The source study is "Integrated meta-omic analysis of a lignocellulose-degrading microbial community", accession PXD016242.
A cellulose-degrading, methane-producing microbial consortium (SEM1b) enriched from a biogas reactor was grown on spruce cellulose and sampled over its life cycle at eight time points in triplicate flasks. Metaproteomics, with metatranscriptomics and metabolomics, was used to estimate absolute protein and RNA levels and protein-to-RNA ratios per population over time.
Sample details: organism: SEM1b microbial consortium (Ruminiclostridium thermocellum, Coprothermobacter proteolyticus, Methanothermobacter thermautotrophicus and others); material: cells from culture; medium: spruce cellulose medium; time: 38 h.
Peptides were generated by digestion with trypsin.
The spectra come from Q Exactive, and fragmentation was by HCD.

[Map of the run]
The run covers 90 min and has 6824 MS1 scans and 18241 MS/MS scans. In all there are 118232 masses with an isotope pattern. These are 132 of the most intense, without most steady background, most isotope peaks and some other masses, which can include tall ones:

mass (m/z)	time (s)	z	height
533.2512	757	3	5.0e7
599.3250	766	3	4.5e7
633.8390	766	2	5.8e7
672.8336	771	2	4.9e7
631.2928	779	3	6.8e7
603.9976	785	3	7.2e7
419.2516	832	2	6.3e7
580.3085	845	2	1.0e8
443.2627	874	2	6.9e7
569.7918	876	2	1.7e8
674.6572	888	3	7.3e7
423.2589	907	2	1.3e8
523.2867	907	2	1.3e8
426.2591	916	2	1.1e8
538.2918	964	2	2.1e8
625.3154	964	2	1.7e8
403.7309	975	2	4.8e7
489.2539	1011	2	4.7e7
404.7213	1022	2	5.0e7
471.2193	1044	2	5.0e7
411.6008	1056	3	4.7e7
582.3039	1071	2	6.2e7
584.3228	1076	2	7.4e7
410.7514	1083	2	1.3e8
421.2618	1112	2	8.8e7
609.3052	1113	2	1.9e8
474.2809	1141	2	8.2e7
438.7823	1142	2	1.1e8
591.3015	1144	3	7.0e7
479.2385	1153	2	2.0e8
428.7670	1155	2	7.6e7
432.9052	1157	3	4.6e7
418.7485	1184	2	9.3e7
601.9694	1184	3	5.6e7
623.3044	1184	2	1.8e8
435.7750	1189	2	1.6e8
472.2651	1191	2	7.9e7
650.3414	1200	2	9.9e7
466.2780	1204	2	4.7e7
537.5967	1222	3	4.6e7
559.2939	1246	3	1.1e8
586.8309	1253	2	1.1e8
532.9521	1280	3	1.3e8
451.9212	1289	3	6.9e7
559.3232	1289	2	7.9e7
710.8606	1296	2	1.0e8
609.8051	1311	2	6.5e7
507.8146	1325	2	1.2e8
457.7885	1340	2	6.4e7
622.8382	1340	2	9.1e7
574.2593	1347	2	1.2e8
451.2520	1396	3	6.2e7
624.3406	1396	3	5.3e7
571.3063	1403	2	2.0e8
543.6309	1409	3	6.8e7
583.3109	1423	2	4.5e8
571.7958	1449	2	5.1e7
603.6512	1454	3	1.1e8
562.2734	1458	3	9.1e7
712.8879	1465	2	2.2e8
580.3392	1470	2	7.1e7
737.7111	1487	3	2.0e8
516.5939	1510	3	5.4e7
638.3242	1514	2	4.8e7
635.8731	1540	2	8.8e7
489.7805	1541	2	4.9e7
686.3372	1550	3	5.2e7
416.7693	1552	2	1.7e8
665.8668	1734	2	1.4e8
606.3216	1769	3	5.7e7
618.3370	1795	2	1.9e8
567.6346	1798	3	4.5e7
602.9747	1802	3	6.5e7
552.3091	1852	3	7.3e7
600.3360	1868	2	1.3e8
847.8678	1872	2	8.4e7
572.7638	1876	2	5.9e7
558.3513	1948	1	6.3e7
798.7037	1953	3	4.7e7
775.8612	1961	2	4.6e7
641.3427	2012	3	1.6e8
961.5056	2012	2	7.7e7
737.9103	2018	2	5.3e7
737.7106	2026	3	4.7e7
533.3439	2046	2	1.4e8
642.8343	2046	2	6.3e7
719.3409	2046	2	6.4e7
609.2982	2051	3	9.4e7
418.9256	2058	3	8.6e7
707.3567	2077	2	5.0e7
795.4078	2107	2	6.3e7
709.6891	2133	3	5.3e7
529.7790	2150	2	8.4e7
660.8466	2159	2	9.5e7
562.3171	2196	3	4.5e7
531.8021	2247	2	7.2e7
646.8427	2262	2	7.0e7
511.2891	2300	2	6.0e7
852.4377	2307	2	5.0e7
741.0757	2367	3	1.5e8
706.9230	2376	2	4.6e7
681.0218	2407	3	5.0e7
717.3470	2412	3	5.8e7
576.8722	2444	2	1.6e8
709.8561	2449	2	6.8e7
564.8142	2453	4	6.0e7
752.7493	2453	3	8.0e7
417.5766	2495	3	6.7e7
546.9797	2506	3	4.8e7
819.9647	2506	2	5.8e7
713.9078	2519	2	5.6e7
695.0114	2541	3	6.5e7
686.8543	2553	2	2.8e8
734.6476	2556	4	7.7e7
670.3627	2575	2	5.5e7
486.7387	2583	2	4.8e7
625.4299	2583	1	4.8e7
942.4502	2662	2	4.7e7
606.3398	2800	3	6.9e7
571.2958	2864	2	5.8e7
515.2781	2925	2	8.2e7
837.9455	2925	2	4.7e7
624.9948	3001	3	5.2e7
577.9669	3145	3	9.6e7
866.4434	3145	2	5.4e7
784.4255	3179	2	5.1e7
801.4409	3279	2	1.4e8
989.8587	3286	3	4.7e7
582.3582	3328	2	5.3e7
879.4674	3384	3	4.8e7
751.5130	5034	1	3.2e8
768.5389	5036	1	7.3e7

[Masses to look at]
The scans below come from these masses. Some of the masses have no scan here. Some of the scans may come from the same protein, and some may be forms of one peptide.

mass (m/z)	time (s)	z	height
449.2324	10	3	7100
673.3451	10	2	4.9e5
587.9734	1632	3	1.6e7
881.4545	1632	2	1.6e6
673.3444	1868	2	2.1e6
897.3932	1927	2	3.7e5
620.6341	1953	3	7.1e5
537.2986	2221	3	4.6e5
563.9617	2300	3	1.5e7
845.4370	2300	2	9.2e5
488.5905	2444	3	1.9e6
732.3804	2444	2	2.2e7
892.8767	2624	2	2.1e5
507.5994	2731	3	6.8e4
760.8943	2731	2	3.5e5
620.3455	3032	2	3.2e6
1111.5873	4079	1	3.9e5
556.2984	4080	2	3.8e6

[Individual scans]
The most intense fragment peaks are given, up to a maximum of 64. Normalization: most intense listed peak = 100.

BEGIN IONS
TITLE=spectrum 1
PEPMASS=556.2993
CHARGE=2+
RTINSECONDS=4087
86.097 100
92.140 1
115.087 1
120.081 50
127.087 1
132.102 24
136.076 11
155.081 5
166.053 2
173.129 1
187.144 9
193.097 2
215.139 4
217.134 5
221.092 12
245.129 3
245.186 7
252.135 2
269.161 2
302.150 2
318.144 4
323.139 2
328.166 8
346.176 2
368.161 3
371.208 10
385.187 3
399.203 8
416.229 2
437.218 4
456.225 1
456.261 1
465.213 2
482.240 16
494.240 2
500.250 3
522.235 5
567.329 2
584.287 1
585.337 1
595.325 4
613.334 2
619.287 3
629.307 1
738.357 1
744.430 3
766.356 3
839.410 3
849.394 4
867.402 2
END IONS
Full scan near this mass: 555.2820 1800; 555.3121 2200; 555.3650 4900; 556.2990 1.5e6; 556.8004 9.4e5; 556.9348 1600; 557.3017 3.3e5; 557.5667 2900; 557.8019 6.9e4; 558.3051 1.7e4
Potential peptides:
* YGFPGPFTIL (99%)
Source protein: Fe-S oxidoreductase (COPRO5265_1239, B5Y9U8, Coprothermobacter proteolyticus)
Annotation: immonium L/I at 86.10 | immonium F at 120.08 | int(PG-CO) at 127.09 | y1 at 132.10 | immonium Y at 136.08 | int(PG) at 155.08 | int(TI-CO) at 187.14 | a2 at 193.10 | int(TI) at 215.14 | int(FP-CO) at 217.13 | b2 at 221.09 | int(FP) at 245.13 | y2 at 245.19 | int(PGP) at 252.14 | int(GFP) at 302.15 | int(PFT-H2O) at 328.17 | int(PFT) at 346.18 | b3 at 368.16 | int(FPGP) at 399.20 | a4 at 437.22 | b4 at 465.21 | a5 at 494.24 | int(PGPFT) at 500.25 | b5 at 522.24 | int(PGPFTI) at 613.33 | b6 at 619.29 | a7 at 738.36 | y7 at 744.43 | b7 at 766.36 | a8 at 839.41 | b8-H2O at 849.39 | b8 at 867.40

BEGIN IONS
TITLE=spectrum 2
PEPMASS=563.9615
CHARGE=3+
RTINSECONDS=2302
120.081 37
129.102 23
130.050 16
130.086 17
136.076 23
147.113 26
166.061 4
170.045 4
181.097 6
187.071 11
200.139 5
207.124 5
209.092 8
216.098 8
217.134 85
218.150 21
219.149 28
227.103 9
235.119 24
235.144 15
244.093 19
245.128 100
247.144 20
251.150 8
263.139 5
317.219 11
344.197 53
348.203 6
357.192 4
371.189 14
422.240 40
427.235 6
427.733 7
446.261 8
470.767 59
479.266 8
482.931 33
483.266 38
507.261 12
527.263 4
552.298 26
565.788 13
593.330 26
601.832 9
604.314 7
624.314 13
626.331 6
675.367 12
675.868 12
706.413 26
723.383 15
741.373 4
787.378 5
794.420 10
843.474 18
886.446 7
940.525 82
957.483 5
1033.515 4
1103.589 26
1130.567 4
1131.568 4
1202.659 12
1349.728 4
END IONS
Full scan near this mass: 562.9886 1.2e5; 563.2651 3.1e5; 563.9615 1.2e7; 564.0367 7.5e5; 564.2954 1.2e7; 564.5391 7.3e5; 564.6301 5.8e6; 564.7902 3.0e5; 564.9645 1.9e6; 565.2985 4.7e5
Potential peptides:
* GGEPFVYPHLFEVAK (99%)
Source protein: Fe-S oxidoreductase (COPRO5265_1239, B5Y9U8, Coprothermobacter proteolyticus)
Annotation: immonium F at 120.08 | y1-H2O at 129.10 | y1-NH3 at 130.09 | immonium Y at 136.08 | y1 at 147.11 | int(GE) at 187.07 | y2-H2O at 200.14 | int(PH-CO) at 207.12 | int(EP-H2O) at 209.09 | a3 at 216.10 | int(PF-CO) at 217.13 | y2 at 218.15 | int(FV-CO) at 219.15 | int(EP) at 227.10 | int(PH) at 235.12 | int(VY-CO) at 235.14 | b3 at 244.09 | int(PF) at 245.13 | int(FV) at 247.14 | int(HL) at 251.15 | int(VY) at 263.14 | y3 at 317.22 | int(PFV) at 344.20 | int(PHL) at 348.20 | y7++ at 422.24 | y4 at 446.26 | y8++ at 470.77 | y12+++ at 482.93 | y12+++ isotope at 483.27 | int(PFVY) at 507.26 | int(HLFE) at 527.26 | y9++ at 552.30 | y5 at 593.33 | y10++ at 601.83 | int(PFVYP) at 604.31 | int(PHLFE) at 624.31 | y11++ at 675.37 | y11++ isotope at 675.87 | y6 at 706.41 | int(PHLFEV) at 723.38 | int(PFVYPH) at 741.37 | y7 at 843.47 | y8 at 940.53 | y9 at 1103.59 | y10 at 1202.66 | y11 at 1349.73

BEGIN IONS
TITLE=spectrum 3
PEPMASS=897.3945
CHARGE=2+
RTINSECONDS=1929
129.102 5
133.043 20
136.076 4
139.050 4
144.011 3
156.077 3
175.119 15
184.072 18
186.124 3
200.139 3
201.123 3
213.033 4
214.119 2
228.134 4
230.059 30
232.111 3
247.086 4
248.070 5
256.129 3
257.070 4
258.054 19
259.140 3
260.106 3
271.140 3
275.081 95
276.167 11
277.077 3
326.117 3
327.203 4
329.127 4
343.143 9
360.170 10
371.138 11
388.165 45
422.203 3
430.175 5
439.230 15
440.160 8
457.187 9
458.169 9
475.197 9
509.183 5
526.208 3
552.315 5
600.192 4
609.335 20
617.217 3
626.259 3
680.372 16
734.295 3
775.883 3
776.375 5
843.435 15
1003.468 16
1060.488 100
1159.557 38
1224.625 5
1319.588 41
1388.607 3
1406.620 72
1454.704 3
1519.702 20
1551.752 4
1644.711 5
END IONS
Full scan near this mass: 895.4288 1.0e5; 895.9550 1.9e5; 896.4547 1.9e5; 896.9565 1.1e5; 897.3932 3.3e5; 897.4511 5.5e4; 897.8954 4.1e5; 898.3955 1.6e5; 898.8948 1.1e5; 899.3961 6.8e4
Potential peptides:
* C(cam)NLSC(cam)VGC(cam)YAGLYTR (99%)
Source protein: Fe-S oxidoreductase (COPRO5265_1239, B5Y9U8, Coprothermobacter proteolyticus)
Annotation: a1 at 133.04 | immonium Y at 136.08 | y1 at 175.12 | int(NL-CO) at 200.14 | int(LS) at 201.12 | int(NL) at 228.13 | int(SC(cam)-H2O) at 230.06 | int(C(cam)V-CO) at 232.11 | a2 at 247.09 | int(SC(cam)) at 248.07 | b2-H2O at 257.07 | b2-NH3 at 258.05 | y2-NH3 at 259.14 | int(C(cam)V) at 260.11 | b2 at 275.08 | y2 at 276.17 | a3 at 360.17 | b3-NH3 at 371.14 | b3 at 388.17 | y3-NH3 at 422.20 | y3 at 439.23 | b4-H2O at 457.19 | b4-NH3 at 458.17 | b4 at 475.20 | y4 at 552.32 | y5 at 609.34 | b5-H2O at 617.22 | y6 at 680.37 | b6 at 734.30 | y7 at 843.44 | y8 at 1003.47 | y9 at 1060.49 | y10 at 1159.56 | y11 at 1319.59 | y12-H2O at 1388.61 | y12 at 1406.62 | y13 at 1519.70

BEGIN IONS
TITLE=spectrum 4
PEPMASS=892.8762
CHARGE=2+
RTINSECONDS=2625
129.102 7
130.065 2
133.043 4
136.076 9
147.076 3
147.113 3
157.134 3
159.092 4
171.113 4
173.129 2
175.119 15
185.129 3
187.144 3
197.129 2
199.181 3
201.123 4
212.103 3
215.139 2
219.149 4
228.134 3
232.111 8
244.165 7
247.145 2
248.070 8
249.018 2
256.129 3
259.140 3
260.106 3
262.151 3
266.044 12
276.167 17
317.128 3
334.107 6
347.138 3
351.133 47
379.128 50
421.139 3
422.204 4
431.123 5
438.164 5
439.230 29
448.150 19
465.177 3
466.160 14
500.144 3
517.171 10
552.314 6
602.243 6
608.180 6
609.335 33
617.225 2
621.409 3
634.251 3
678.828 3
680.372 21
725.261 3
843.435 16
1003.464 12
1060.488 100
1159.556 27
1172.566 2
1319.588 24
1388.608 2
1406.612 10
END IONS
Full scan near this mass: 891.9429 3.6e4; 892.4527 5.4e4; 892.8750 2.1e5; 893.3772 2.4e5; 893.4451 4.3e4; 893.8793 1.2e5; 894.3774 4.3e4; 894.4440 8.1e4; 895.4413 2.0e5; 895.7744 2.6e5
Compared with scan 3, the neutral mass is about 9.04 Da lighter. The peaks in common include that scan's y5, y6, y7, y8, y9, y10, y11 and y12. Shifted by that mass: scan 3's b2 to 266.04, b3 to 379.13, b4 to 466.16, b6 to 725.26.
Potential peptides:
* C(triox)NLSC(cam)VGC(cam)YAGLYTR (85%)
Source protein: Fe-S oxidoreductase (COPRO5265_1239, B5Y9U8, Coprothermobacter proteolyticus)
Annotation: immonium C(cam) at 133.04 | immonium Y at 136.08 | int(GL) at 171.11 | int(LS-CO) at 173.13 | y1 at 175.12 | int(LS) at 201.12 | int(NL) at 228.13 | int(C(cam)V-CO) at 232.11 | int(SC(cam)) at 248.07 | b2-NH3 at 249.02 | y2-NH3 at 259.14 | int(C(cam)V) at 260.11 | b2 at 266.04 | y2 at 276.17 | int(C(cam)VG) at 317.13 | int(SC(cam)V) at 347.14 | a3 at 351.13 | b3 at 379.13 | y3-NH3 at 422.20 | a4 at 438.16 | y3 at 439.23 | b4-H2O at 448.15 | b4 at 466.16 | y4 at 552.31 | b5-H2O at 608.18 | y5 at 609.34 | y6 at 680.37 | b6 at 725.26 | y7 at 843.44 | y8 at 1003.46 | y9 at 1060.49 | y10 at 1159.56 | y11 at 1319.59 | y12-H2O at 1388.61 | y12 at 1406.61

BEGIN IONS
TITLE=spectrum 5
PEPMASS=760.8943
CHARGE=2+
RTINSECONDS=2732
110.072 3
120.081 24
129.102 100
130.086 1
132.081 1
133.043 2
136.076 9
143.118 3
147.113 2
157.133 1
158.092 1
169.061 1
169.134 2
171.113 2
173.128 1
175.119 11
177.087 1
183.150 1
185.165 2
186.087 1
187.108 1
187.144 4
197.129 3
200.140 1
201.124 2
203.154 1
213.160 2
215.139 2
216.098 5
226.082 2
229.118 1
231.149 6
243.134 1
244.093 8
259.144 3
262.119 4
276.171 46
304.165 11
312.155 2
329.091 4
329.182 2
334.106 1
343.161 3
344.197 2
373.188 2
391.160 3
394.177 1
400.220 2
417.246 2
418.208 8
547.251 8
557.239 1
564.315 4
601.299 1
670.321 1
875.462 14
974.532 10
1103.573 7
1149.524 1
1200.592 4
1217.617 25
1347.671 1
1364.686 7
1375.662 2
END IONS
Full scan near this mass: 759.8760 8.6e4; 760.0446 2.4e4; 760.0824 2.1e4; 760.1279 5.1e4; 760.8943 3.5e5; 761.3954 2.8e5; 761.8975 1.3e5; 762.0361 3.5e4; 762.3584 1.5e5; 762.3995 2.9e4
Potential peptides:
* (cam)-VFNEVDPVFLER (90%)
Source protein: Fe-S oxidoreductase (COPRO5265_1239, B5Y9U8, Coprothermobacter proteolyticus)
Annotation: immonium F at 120.08 | a1 at 129.10 | y1-NH3 at 158.09 | int(PV-CO) at 169.13 | y1 at 175.12 | int(PV) at 197.13 | int(EV-CO) at 201.12 | int(LE-CO) at 215.14 | int(NE-CO) at 216.10 | int(NE-H2O) at 226.08 | int(EV) at 229.12 | int(LE) at 243.13 | int(NE) at 244.09 | int(FN) at 262.12 | a2 at 276.17 | b2 at 304.17 | int(VDP) at 312.16 | int(NEV) at 343.16 | int(PVF) at 344.20 | int(FNE) at 391.16 | y3-NH3 at 400.22 | y3 at 417.25 | b3 at 418.21 | b4 at 547.25 | y4 at 564.32 | y7 at 875.46 | y8 at 974.53 | y9 at 1103.57 | b10-NH3 at 1200.59 | b10 at 1217.62 | y11-NH3 at 1347.67 | y11 at 1364.69

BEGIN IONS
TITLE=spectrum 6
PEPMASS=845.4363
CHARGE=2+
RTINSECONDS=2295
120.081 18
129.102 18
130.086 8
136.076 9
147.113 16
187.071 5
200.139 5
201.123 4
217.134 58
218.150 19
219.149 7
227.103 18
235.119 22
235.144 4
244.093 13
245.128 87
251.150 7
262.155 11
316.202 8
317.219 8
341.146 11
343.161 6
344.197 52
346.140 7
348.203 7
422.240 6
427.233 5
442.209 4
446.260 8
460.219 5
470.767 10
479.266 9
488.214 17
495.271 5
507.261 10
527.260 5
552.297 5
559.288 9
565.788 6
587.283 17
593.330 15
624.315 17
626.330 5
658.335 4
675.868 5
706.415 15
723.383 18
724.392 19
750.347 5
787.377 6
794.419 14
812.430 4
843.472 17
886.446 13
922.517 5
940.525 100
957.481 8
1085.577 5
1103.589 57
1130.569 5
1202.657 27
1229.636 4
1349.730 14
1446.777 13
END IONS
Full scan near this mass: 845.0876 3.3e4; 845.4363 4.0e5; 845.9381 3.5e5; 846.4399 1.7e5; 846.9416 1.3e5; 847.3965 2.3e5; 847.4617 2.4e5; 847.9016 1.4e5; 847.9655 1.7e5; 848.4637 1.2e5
The same neutral mass as scan 2, at another charge and at about the same time. The peaks in common include scan 2's y7, y7++, y8, y8++, y9, y9++, y10 and y11.
Potential peptides:
* GGEPFVYPHLFEVAK (99%)
Source protein: Fe-S oxidoreductase (COPRO5265_1239, B5Y9U8, Coprothermobacter proteolyticus)
Annotation: immonium F at 120.08 | y1-H2O at 129.10 | y1-NH3 at 130.09 | immonium Y at 136.08 | y1 at 147.11 | int(GE) at 187.07 | y2-H2O at 200.14 | y2-NH3 at 201.12 | int(PF-CO) at 217.13 | y2 at 218.15 | int(EP) at 227.10 | int(PH) at 235.12 | b3 at 244.09 | int(PF) at 245.13 | int(HL) at 251.15 | y3 at 317.22 | b4 at 341.15 | int(PFV) at 344.20 | int(PHL) at 348.20 | y7++ at 422.24 | y4 at 446.26 | a5 at 460.22 | y8++ at 470.77 | b5 at 488.21 | int(PHLF) at 495.27 | int(PFVY) at 507.26 | int(HLFE) at 527.26 | y9++ at 552.30 | a6 at 559.29 | b6 at 587.28 | y5 at 593.33 | int(PHLFE) at 624.32 | y6 at 706.42 | int(PHLFEV) at 723.38 | b7 at 750.35 | y7 at 843.47 | y8-H2O at 922.52 | y8 at 940.53 | y9-H2O at 1085.58 | y9 at 1103.59 | y10 at 1202.66 | y11 at 1349.73 | y12 at 1446.78

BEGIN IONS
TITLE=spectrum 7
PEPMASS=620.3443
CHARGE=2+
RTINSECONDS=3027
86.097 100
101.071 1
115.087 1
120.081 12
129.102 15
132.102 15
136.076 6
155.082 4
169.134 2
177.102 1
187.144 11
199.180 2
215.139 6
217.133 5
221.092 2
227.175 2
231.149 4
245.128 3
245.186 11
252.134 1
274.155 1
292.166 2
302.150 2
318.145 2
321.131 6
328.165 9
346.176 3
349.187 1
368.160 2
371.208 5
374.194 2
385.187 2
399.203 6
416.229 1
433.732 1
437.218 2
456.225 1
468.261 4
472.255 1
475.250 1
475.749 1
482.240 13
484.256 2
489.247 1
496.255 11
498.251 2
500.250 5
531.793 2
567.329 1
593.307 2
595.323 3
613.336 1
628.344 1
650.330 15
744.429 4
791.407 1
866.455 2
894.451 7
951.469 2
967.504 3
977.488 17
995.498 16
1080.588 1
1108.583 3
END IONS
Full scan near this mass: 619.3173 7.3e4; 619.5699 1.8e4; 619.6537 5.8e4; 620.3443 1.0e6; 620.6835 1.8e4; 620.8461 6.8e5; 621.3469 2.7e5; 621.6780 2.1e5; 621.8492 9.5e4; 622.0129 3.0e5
Compared with scan 1, this peptide measures about 128.09 Da heavier. Shared peaks include that scan's y1, y2 and y7. Shifted by that mass: scan 1's b2 to 349.19 (b3 here), b3 to 496.26 (b4 here), b4 to 593.31 (b5 here), b5 to 650.33 (b6 here), b7 to 894.45 (b8 here).
Potential peptides:
* KYGFPGPFTIL (99%)
Source protein: Fe-S oxidoreductase (COPRO5265_1239, B5Y9U8, Coprothermobacter proteolyticus)
Annotation: immonium L/I at 86.10 | immonium F at 120.08 | y1 at 132.10 | immonium Y at 136.08 | int(PG) at 155.08 | int(TI-CO) at 187.14 | int(TI) at 215.14 | int(FP-CO) at 217.13 | int(YG) at 221.09 | y2-H2O at 227.18 | int(FP) at 245.13 | y2 at 245.19 | int(PGP) at 252.13 | b2-H2O at 274.16 | b2 at 292.17 | int(GFP) at 302.15 | int(PFT-H2O) at 328.17 | int(PFT) at 346.18 | b3 at 349.19 | int(YGF) at 368.16 | b7++ at 374.19 | int(FPGP) at 399.20 | a4 at 468.26 | b9-H2O++ at 489.25 | b4 at 496.26 | b9++ at 498.25 | int(PGPFT) at 500.25 | b5 at 593.31 | int(PGPFTI) at 613.34 | b6 at 650.33 | y7 at 744.43 | a8 at 866.46 | b8 at 894.45 | a9 at 967.50 | b9-H2O at 977.49 | b9 at 995.50 | a10 at 1080.59 | b10 at 1108.58

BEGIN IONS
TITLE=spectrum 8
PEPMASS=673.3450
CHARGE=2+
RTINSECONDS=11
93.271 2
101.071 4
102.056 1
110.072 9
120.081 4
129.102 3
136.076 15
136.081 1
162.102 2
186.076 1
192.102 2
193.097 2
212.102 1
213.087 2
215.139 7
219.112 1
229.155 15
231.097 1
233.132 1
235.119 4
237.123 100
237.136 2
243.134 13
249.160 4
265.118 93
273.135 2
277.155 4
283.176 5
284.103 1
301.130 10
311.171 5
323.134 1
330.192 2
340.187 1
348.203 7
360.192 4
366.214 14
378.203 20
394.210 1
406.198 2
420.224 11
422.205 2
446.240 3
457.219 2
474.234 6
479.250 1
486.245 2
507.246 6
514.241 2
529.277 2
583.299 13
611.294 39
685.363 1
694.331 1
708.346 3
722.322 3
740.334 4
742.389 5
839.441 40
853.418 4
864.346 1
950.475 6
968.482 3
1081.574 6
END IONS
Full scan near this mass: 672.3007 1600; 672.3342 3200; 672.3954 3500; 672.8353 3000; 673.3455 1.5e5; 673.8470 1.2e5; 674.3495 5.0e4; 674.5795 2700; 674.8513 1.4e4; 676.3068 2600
Potential peptides:
* TYLEPGGVYHPL (99%)
Source protein: Fe-S oxidoreductase (COPRO5265_1239, B5Y9U8, Coprothermobacter proteolyticus)
Annotation: immonium E at 102.06 | immonium H at 110.07 | immonium Y at 136.08 | int(PGG) at 212.10 | int(LE-CO) at 215.14 | y2 at 229.16 | int(HP) at 235.12 | a2 at 237.12 | int(LE) at 243.13 | int(YL-CO) at 249.16 | b2 at 265.12 | int(YH-CO) at 273.14 | int(YL) at 277.16 | int(YH) at 301.13 | int(PGGV) at 311.17 | int(LEP) at 340.19 | y3-H2O at 348.20 | b3-H2O at 360.19 | y3 at 366.21 | b3 at 378.20 | int(YLE) at 406.20 | y8++ at 420.22 | int(GVYH) at 457.22 | int(PGGVY) at 474.23 | a4 at 479.25 | b4 at 507.25 | y4 at 529.28 | int(PGGVYH) at 611.29 | y6 at 685.36 | y7 at 742.39 | y8 at 839.44 | y9-H2O at 950.48 | y9 at 968.48 | y10 at 1081.57

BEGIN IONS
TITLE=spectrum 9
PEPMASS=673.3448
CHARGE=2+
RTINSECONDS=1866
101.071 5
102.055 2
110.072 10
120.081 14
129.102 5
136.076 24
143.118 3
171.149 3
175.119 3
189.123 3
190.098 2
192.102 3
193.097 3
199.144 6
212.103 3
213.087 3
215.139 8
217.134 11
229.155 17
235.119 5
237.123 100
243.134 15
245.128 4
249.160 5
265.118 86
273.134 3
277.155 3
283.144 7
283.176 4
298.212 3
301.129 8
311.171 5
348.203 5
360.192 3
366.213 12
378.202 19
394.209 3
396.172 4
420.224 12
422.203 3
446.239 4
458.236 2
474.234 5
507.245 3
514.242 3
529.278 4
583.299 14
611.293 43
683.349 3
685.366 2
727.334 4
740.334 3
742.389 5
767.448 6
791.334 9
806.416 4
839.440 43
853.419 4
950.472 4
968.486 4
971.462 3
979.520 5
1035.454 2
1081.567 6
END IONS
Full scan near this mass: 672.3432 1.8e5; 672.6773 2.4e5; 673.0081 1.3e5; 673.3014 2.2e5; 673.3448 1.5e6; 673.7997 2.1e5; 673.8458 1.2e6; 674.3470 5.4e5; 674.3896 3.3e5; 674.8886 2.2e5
Same precursor as scan 8, but 31 min later. Shared peaks include scan 8's y3, y4, y6, y7, y8, y8++, y9 and y10.
Potential peptides:
* TYLEPGGVYHPL (99%)
Source protein: Fe-S oxidoreductase (COPRO5265_1239, B5Y9U8, Coprothermobacter proteolyticus)
Annotation: immonium E at 102.06 | immonium H at 110.07 | immonium Y at 136.08 | int(PGG) at 212.10 | int(LE-CO) at 215.14 | y2 at 229.16 | int(HP) at 235.12 | a2 at 237.12 | int(LE) at 243.13 | int(YL-CO) at 249.16 | b2 at 265.12 | int(YH-CO) at 273.13 | int(YL) at 277.16 | int(YH) at 301.13 | int(PGGV) at 311.17 | y3-H2O at 348.20 | b3-H2O at 360.19 | y3 at 366.21 | b3 at 378.20 | y8++ at 420.22 | int(PGGVY) at 474.23 | b4 at 507.25 | y4 at 529.28 | int(PGGVYH) at 611.29 | y6 at 685.37 | y7 at 742.39 | y8 at 839.44 | y9-H2O at 950.47 | y9 at 968.49 | y10 at 1081.57

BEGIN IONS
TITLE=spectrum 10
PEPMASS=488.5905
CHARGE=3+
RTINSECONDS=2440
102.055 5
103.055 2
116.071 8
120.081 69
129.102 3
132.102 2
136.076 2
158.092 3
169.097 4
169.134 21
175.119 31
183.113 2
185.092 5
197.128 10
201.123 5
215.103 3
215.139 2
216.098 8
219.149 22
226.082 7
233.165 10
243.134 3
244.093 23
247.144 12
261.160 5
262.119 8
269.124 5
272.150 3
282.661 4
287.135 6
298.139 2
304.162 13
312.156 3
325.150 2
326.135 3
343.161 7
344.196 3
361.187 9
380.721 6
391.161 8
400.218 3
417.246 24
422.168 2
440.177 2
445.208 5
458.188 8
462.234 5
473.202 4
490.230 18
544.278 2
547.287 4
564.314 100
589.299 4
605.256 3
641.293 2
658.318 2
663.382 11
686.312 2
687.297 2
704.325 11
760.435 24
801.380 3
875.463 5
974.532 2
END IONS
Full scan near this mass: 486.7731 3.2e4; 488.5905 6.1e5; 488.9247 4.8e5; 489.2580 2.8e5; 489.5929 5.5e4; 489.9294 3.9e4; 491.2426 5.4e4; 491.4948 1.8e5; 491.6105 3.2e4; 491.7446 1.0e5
Against scan 5, this peptide measures about 57.02 Da lighter. The peaks in common include that scan's y1, y3, y4, y7 and y8. Shifted by that mass: scan 5's b2 to 247.14, b3 to 361.19, b4 to 490.23.
Potential peptides:
* VFNEVDPVFLER (99%)
Source protein: Fe-S oxidoreductase (COPRO5265_1239, B5Y9U8, Coprothermobacter proteolyticus)
Annotation: immonium E at 102.06 | immonium F at 120.08 | y1-NH3 at 158.09 | int(PV-CO) at 169.13 | y1 at 175.12 | int(PV) at 197.13 | int(VD) at 215.10 | int(LE-CO) at 215.14 | int(NE-CO) at 216.10 | a2 at 219.15 | int(NE-H2O) at 226.08 | int(FL-CO) at 233.17 | int(LE) at 243.13 | int(NE) at 244.09 | b2 at 247.14 | int(FL) at 261.16 | int(FN) at 262.12 | y4++ at 282.66 | y2-NH3 at 287.14 | y2 at 304.16 | int(VDP) at 312.16 | int(NEV-H2O) at 325.15 | int(NEV) at 343.16 | int(PVF) at 344.20 | b3 at 361.19 | y6++ at 380.72 | int(FNE) at 391.16 | y3-NH3 at 400.22 | y3 at 417.25 | int(NEVD) at 458.19 | a4 at 462.23 | b4-NH3 at 473.20 | b4 at 490.23 | y4-NH3 at 547.29 | y4 at 564.31 | b5 at 589.30 | y5 at 663.38 | b6-H2O at 686.31 | b6-NH3 at 687.30 | b6 at 704.33 | y6 at 760.44 | b7 at 801.38 | y7 at 875.46 | y8 at 974.53

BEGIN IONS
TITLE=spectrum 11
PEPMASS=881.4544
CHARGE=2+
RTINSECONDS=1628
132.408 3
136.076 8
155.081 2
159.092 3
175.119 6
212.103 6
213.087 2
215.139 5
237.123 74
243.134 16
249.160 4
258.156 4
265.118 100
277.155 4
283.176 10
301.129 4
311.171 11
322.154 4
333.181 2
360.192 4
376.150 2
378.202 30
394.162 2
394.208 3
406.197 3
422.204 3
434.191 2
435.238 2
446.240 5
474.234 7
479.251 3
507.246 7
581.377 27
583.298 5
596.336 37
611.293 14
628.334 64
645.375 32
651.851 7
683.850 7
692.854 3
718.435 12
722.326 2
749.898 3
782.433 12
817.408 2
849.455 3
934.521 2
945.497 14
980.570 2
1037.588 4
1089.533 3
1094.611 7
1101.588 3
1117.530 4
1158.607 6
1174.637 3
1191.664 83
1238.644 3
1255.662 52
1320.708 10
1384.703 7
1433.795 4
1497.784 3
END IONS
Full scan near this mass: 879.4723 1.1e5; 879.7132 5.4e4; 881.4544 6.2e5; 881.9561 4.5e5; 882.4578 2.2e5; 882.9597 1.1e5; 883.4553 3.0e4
Relative to scan 8, this peptide measures about 416.22 Da heavier. Recurring here: scan 8's b2, b3 and b4. Moved by the same mass: that scan's y2 to 645.38 (y5 here), y3 to 782.43 (y6 here), y4 to 945.50 (y7 here), y6 to 1101.59 (y9 here), y7 to 1158.61 (y10 here).
Potential peptides:
* TYLEPGGVYHPLIM(ox)R (99%)
Source protein: Fe-S oxidoreductase (COPRO5265_1239, B5Y9U8, Coprothermobacter proteolyticus)
Annotation: immonium Y at 136.08 | int(PG) at 155.08 | y1 at 175.12 | int(PGG) at 212.10 | int(LE-CO) at 215.14 | a2 at 237.12 | int(LE) at 243.13 | int(YL-CO) at 249.16 | y2-CH4SO at 258.16 | b2 at 265.12 | int(YL) at 277.16 | int(YH) at 301.13 | int(PGGV) at 311.17 | y2 at 322.15 | b3-H2O at 360.19 | b3 at 378.20 | int(YLE) at 406.20 | y3 at 435.24 | int(PGGVY) at 474.23 | a4 at 479.25 | b4 at 507.25 | y5-CH4SO at 581.38 | y11-CH4SO++ at 596.34 | int(PGGVYH) at 611.29 | y11++ at 628.33 | y5 at 645.38 | y12-H2O++ at 683.85 | y12++ at 692.85 | y6-CH4SO at 718.44 | y6 at 782.43 | b8 at 817.41 | prec-CH4SO++ at 849.46 | y7 at 945.50 | y8-CH4SO at 980.57 | y9-CH4SO at 1037.59 | a10 at 1089.53 | y10-CH4SO at 1094.61 | y9 at 1101.59 | b10 at 1117.53 | y10 at 1158.61 | y11-CH4SO at 1191.66 | y11-NH3 at 1238.64 | y11 at 1255.66 | y12-CH4SO at 1320.71 | y12 at 1384.70 | y13-CH4SO at 1433.80 | y13 at 1497.78

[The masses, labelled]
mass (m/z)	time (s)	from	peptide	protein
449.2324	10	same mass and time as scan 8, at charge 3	TYLEPGGVYHPL	Fe-S oxidoreductase (B5Y9U8)
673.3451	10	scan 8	TYLEPGGVYHPL	Fe-S oxidoreductase (B5Y9U8)
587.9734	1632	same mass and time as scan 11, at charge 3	TYLEPGGVYHPLIM(ox)R	Fe-S oxidoreductase (B5Y9U8)
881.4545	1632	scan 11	TYLEPGGVYHPLIM(ox)R	Fe-S oxidoreductase (B5Y9U8)
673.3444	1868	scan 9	TYLEPGGVYHPL	Fe-S oxidoreductase (B5Y9U8)
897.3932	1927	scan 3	C(cam)NLSC(cam)VGC(cam)YAGLYTR	Fe-S oxidoreductase (B5Y9U8)
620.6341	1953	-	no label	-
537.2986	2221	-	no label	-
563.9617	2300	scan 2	GGEPFVYPHLFEVAK	Fe-S oxidoreductase (B5Y9U8)
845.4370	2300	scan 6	GGEPFVYPHLFEVAK	Fe-S oxidoreductase (B5Y9U8)
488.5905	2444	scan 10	VFNEVDPVFLER	Fe-S oxidoreductase (B5Y9U8)
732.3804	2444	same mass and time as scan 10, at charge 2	VFNEVDPVFLER	Fe-S oxidoreductase (B5Y9U8)
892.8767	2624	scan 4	C(triox)NLSC(cam)VGC(cam)YAGLYTR	Fe-S oxidoreductase (B5Y9U8)
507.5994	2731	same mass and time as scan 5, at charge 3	(cam)-VFNEVDPVFLER	Fe-S oxidoreductase (B5Y9U8)
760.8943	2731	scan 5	(cam)-VFNEVDPVFLER	Fe-S oxidoreductase (B5Y9U8)
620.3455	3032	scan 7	KYGFPGPFTIL	Fe-S oxidoreductase (B5Y9U8)
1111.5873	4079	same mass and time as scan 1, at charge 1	YGFPGPFTIL	Fe-S oxidoreductase (B5Y9U8)
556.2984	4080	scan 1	YGFPGPFTIL	Fe-S oxidoreductase (B5Y9U8)

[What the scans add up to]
- Scans 1, 2, 3, 4, 5, 6, 7, 8, 9, 10 and 11: 7 peptides of Fe-S oxidoreductase (COPRO5265_1239, B5Y9U8, Coprothermobacter proteolyticus). These scans cover residues 51-77, 100-110, 117-131 and 159-173 of its 477 residues.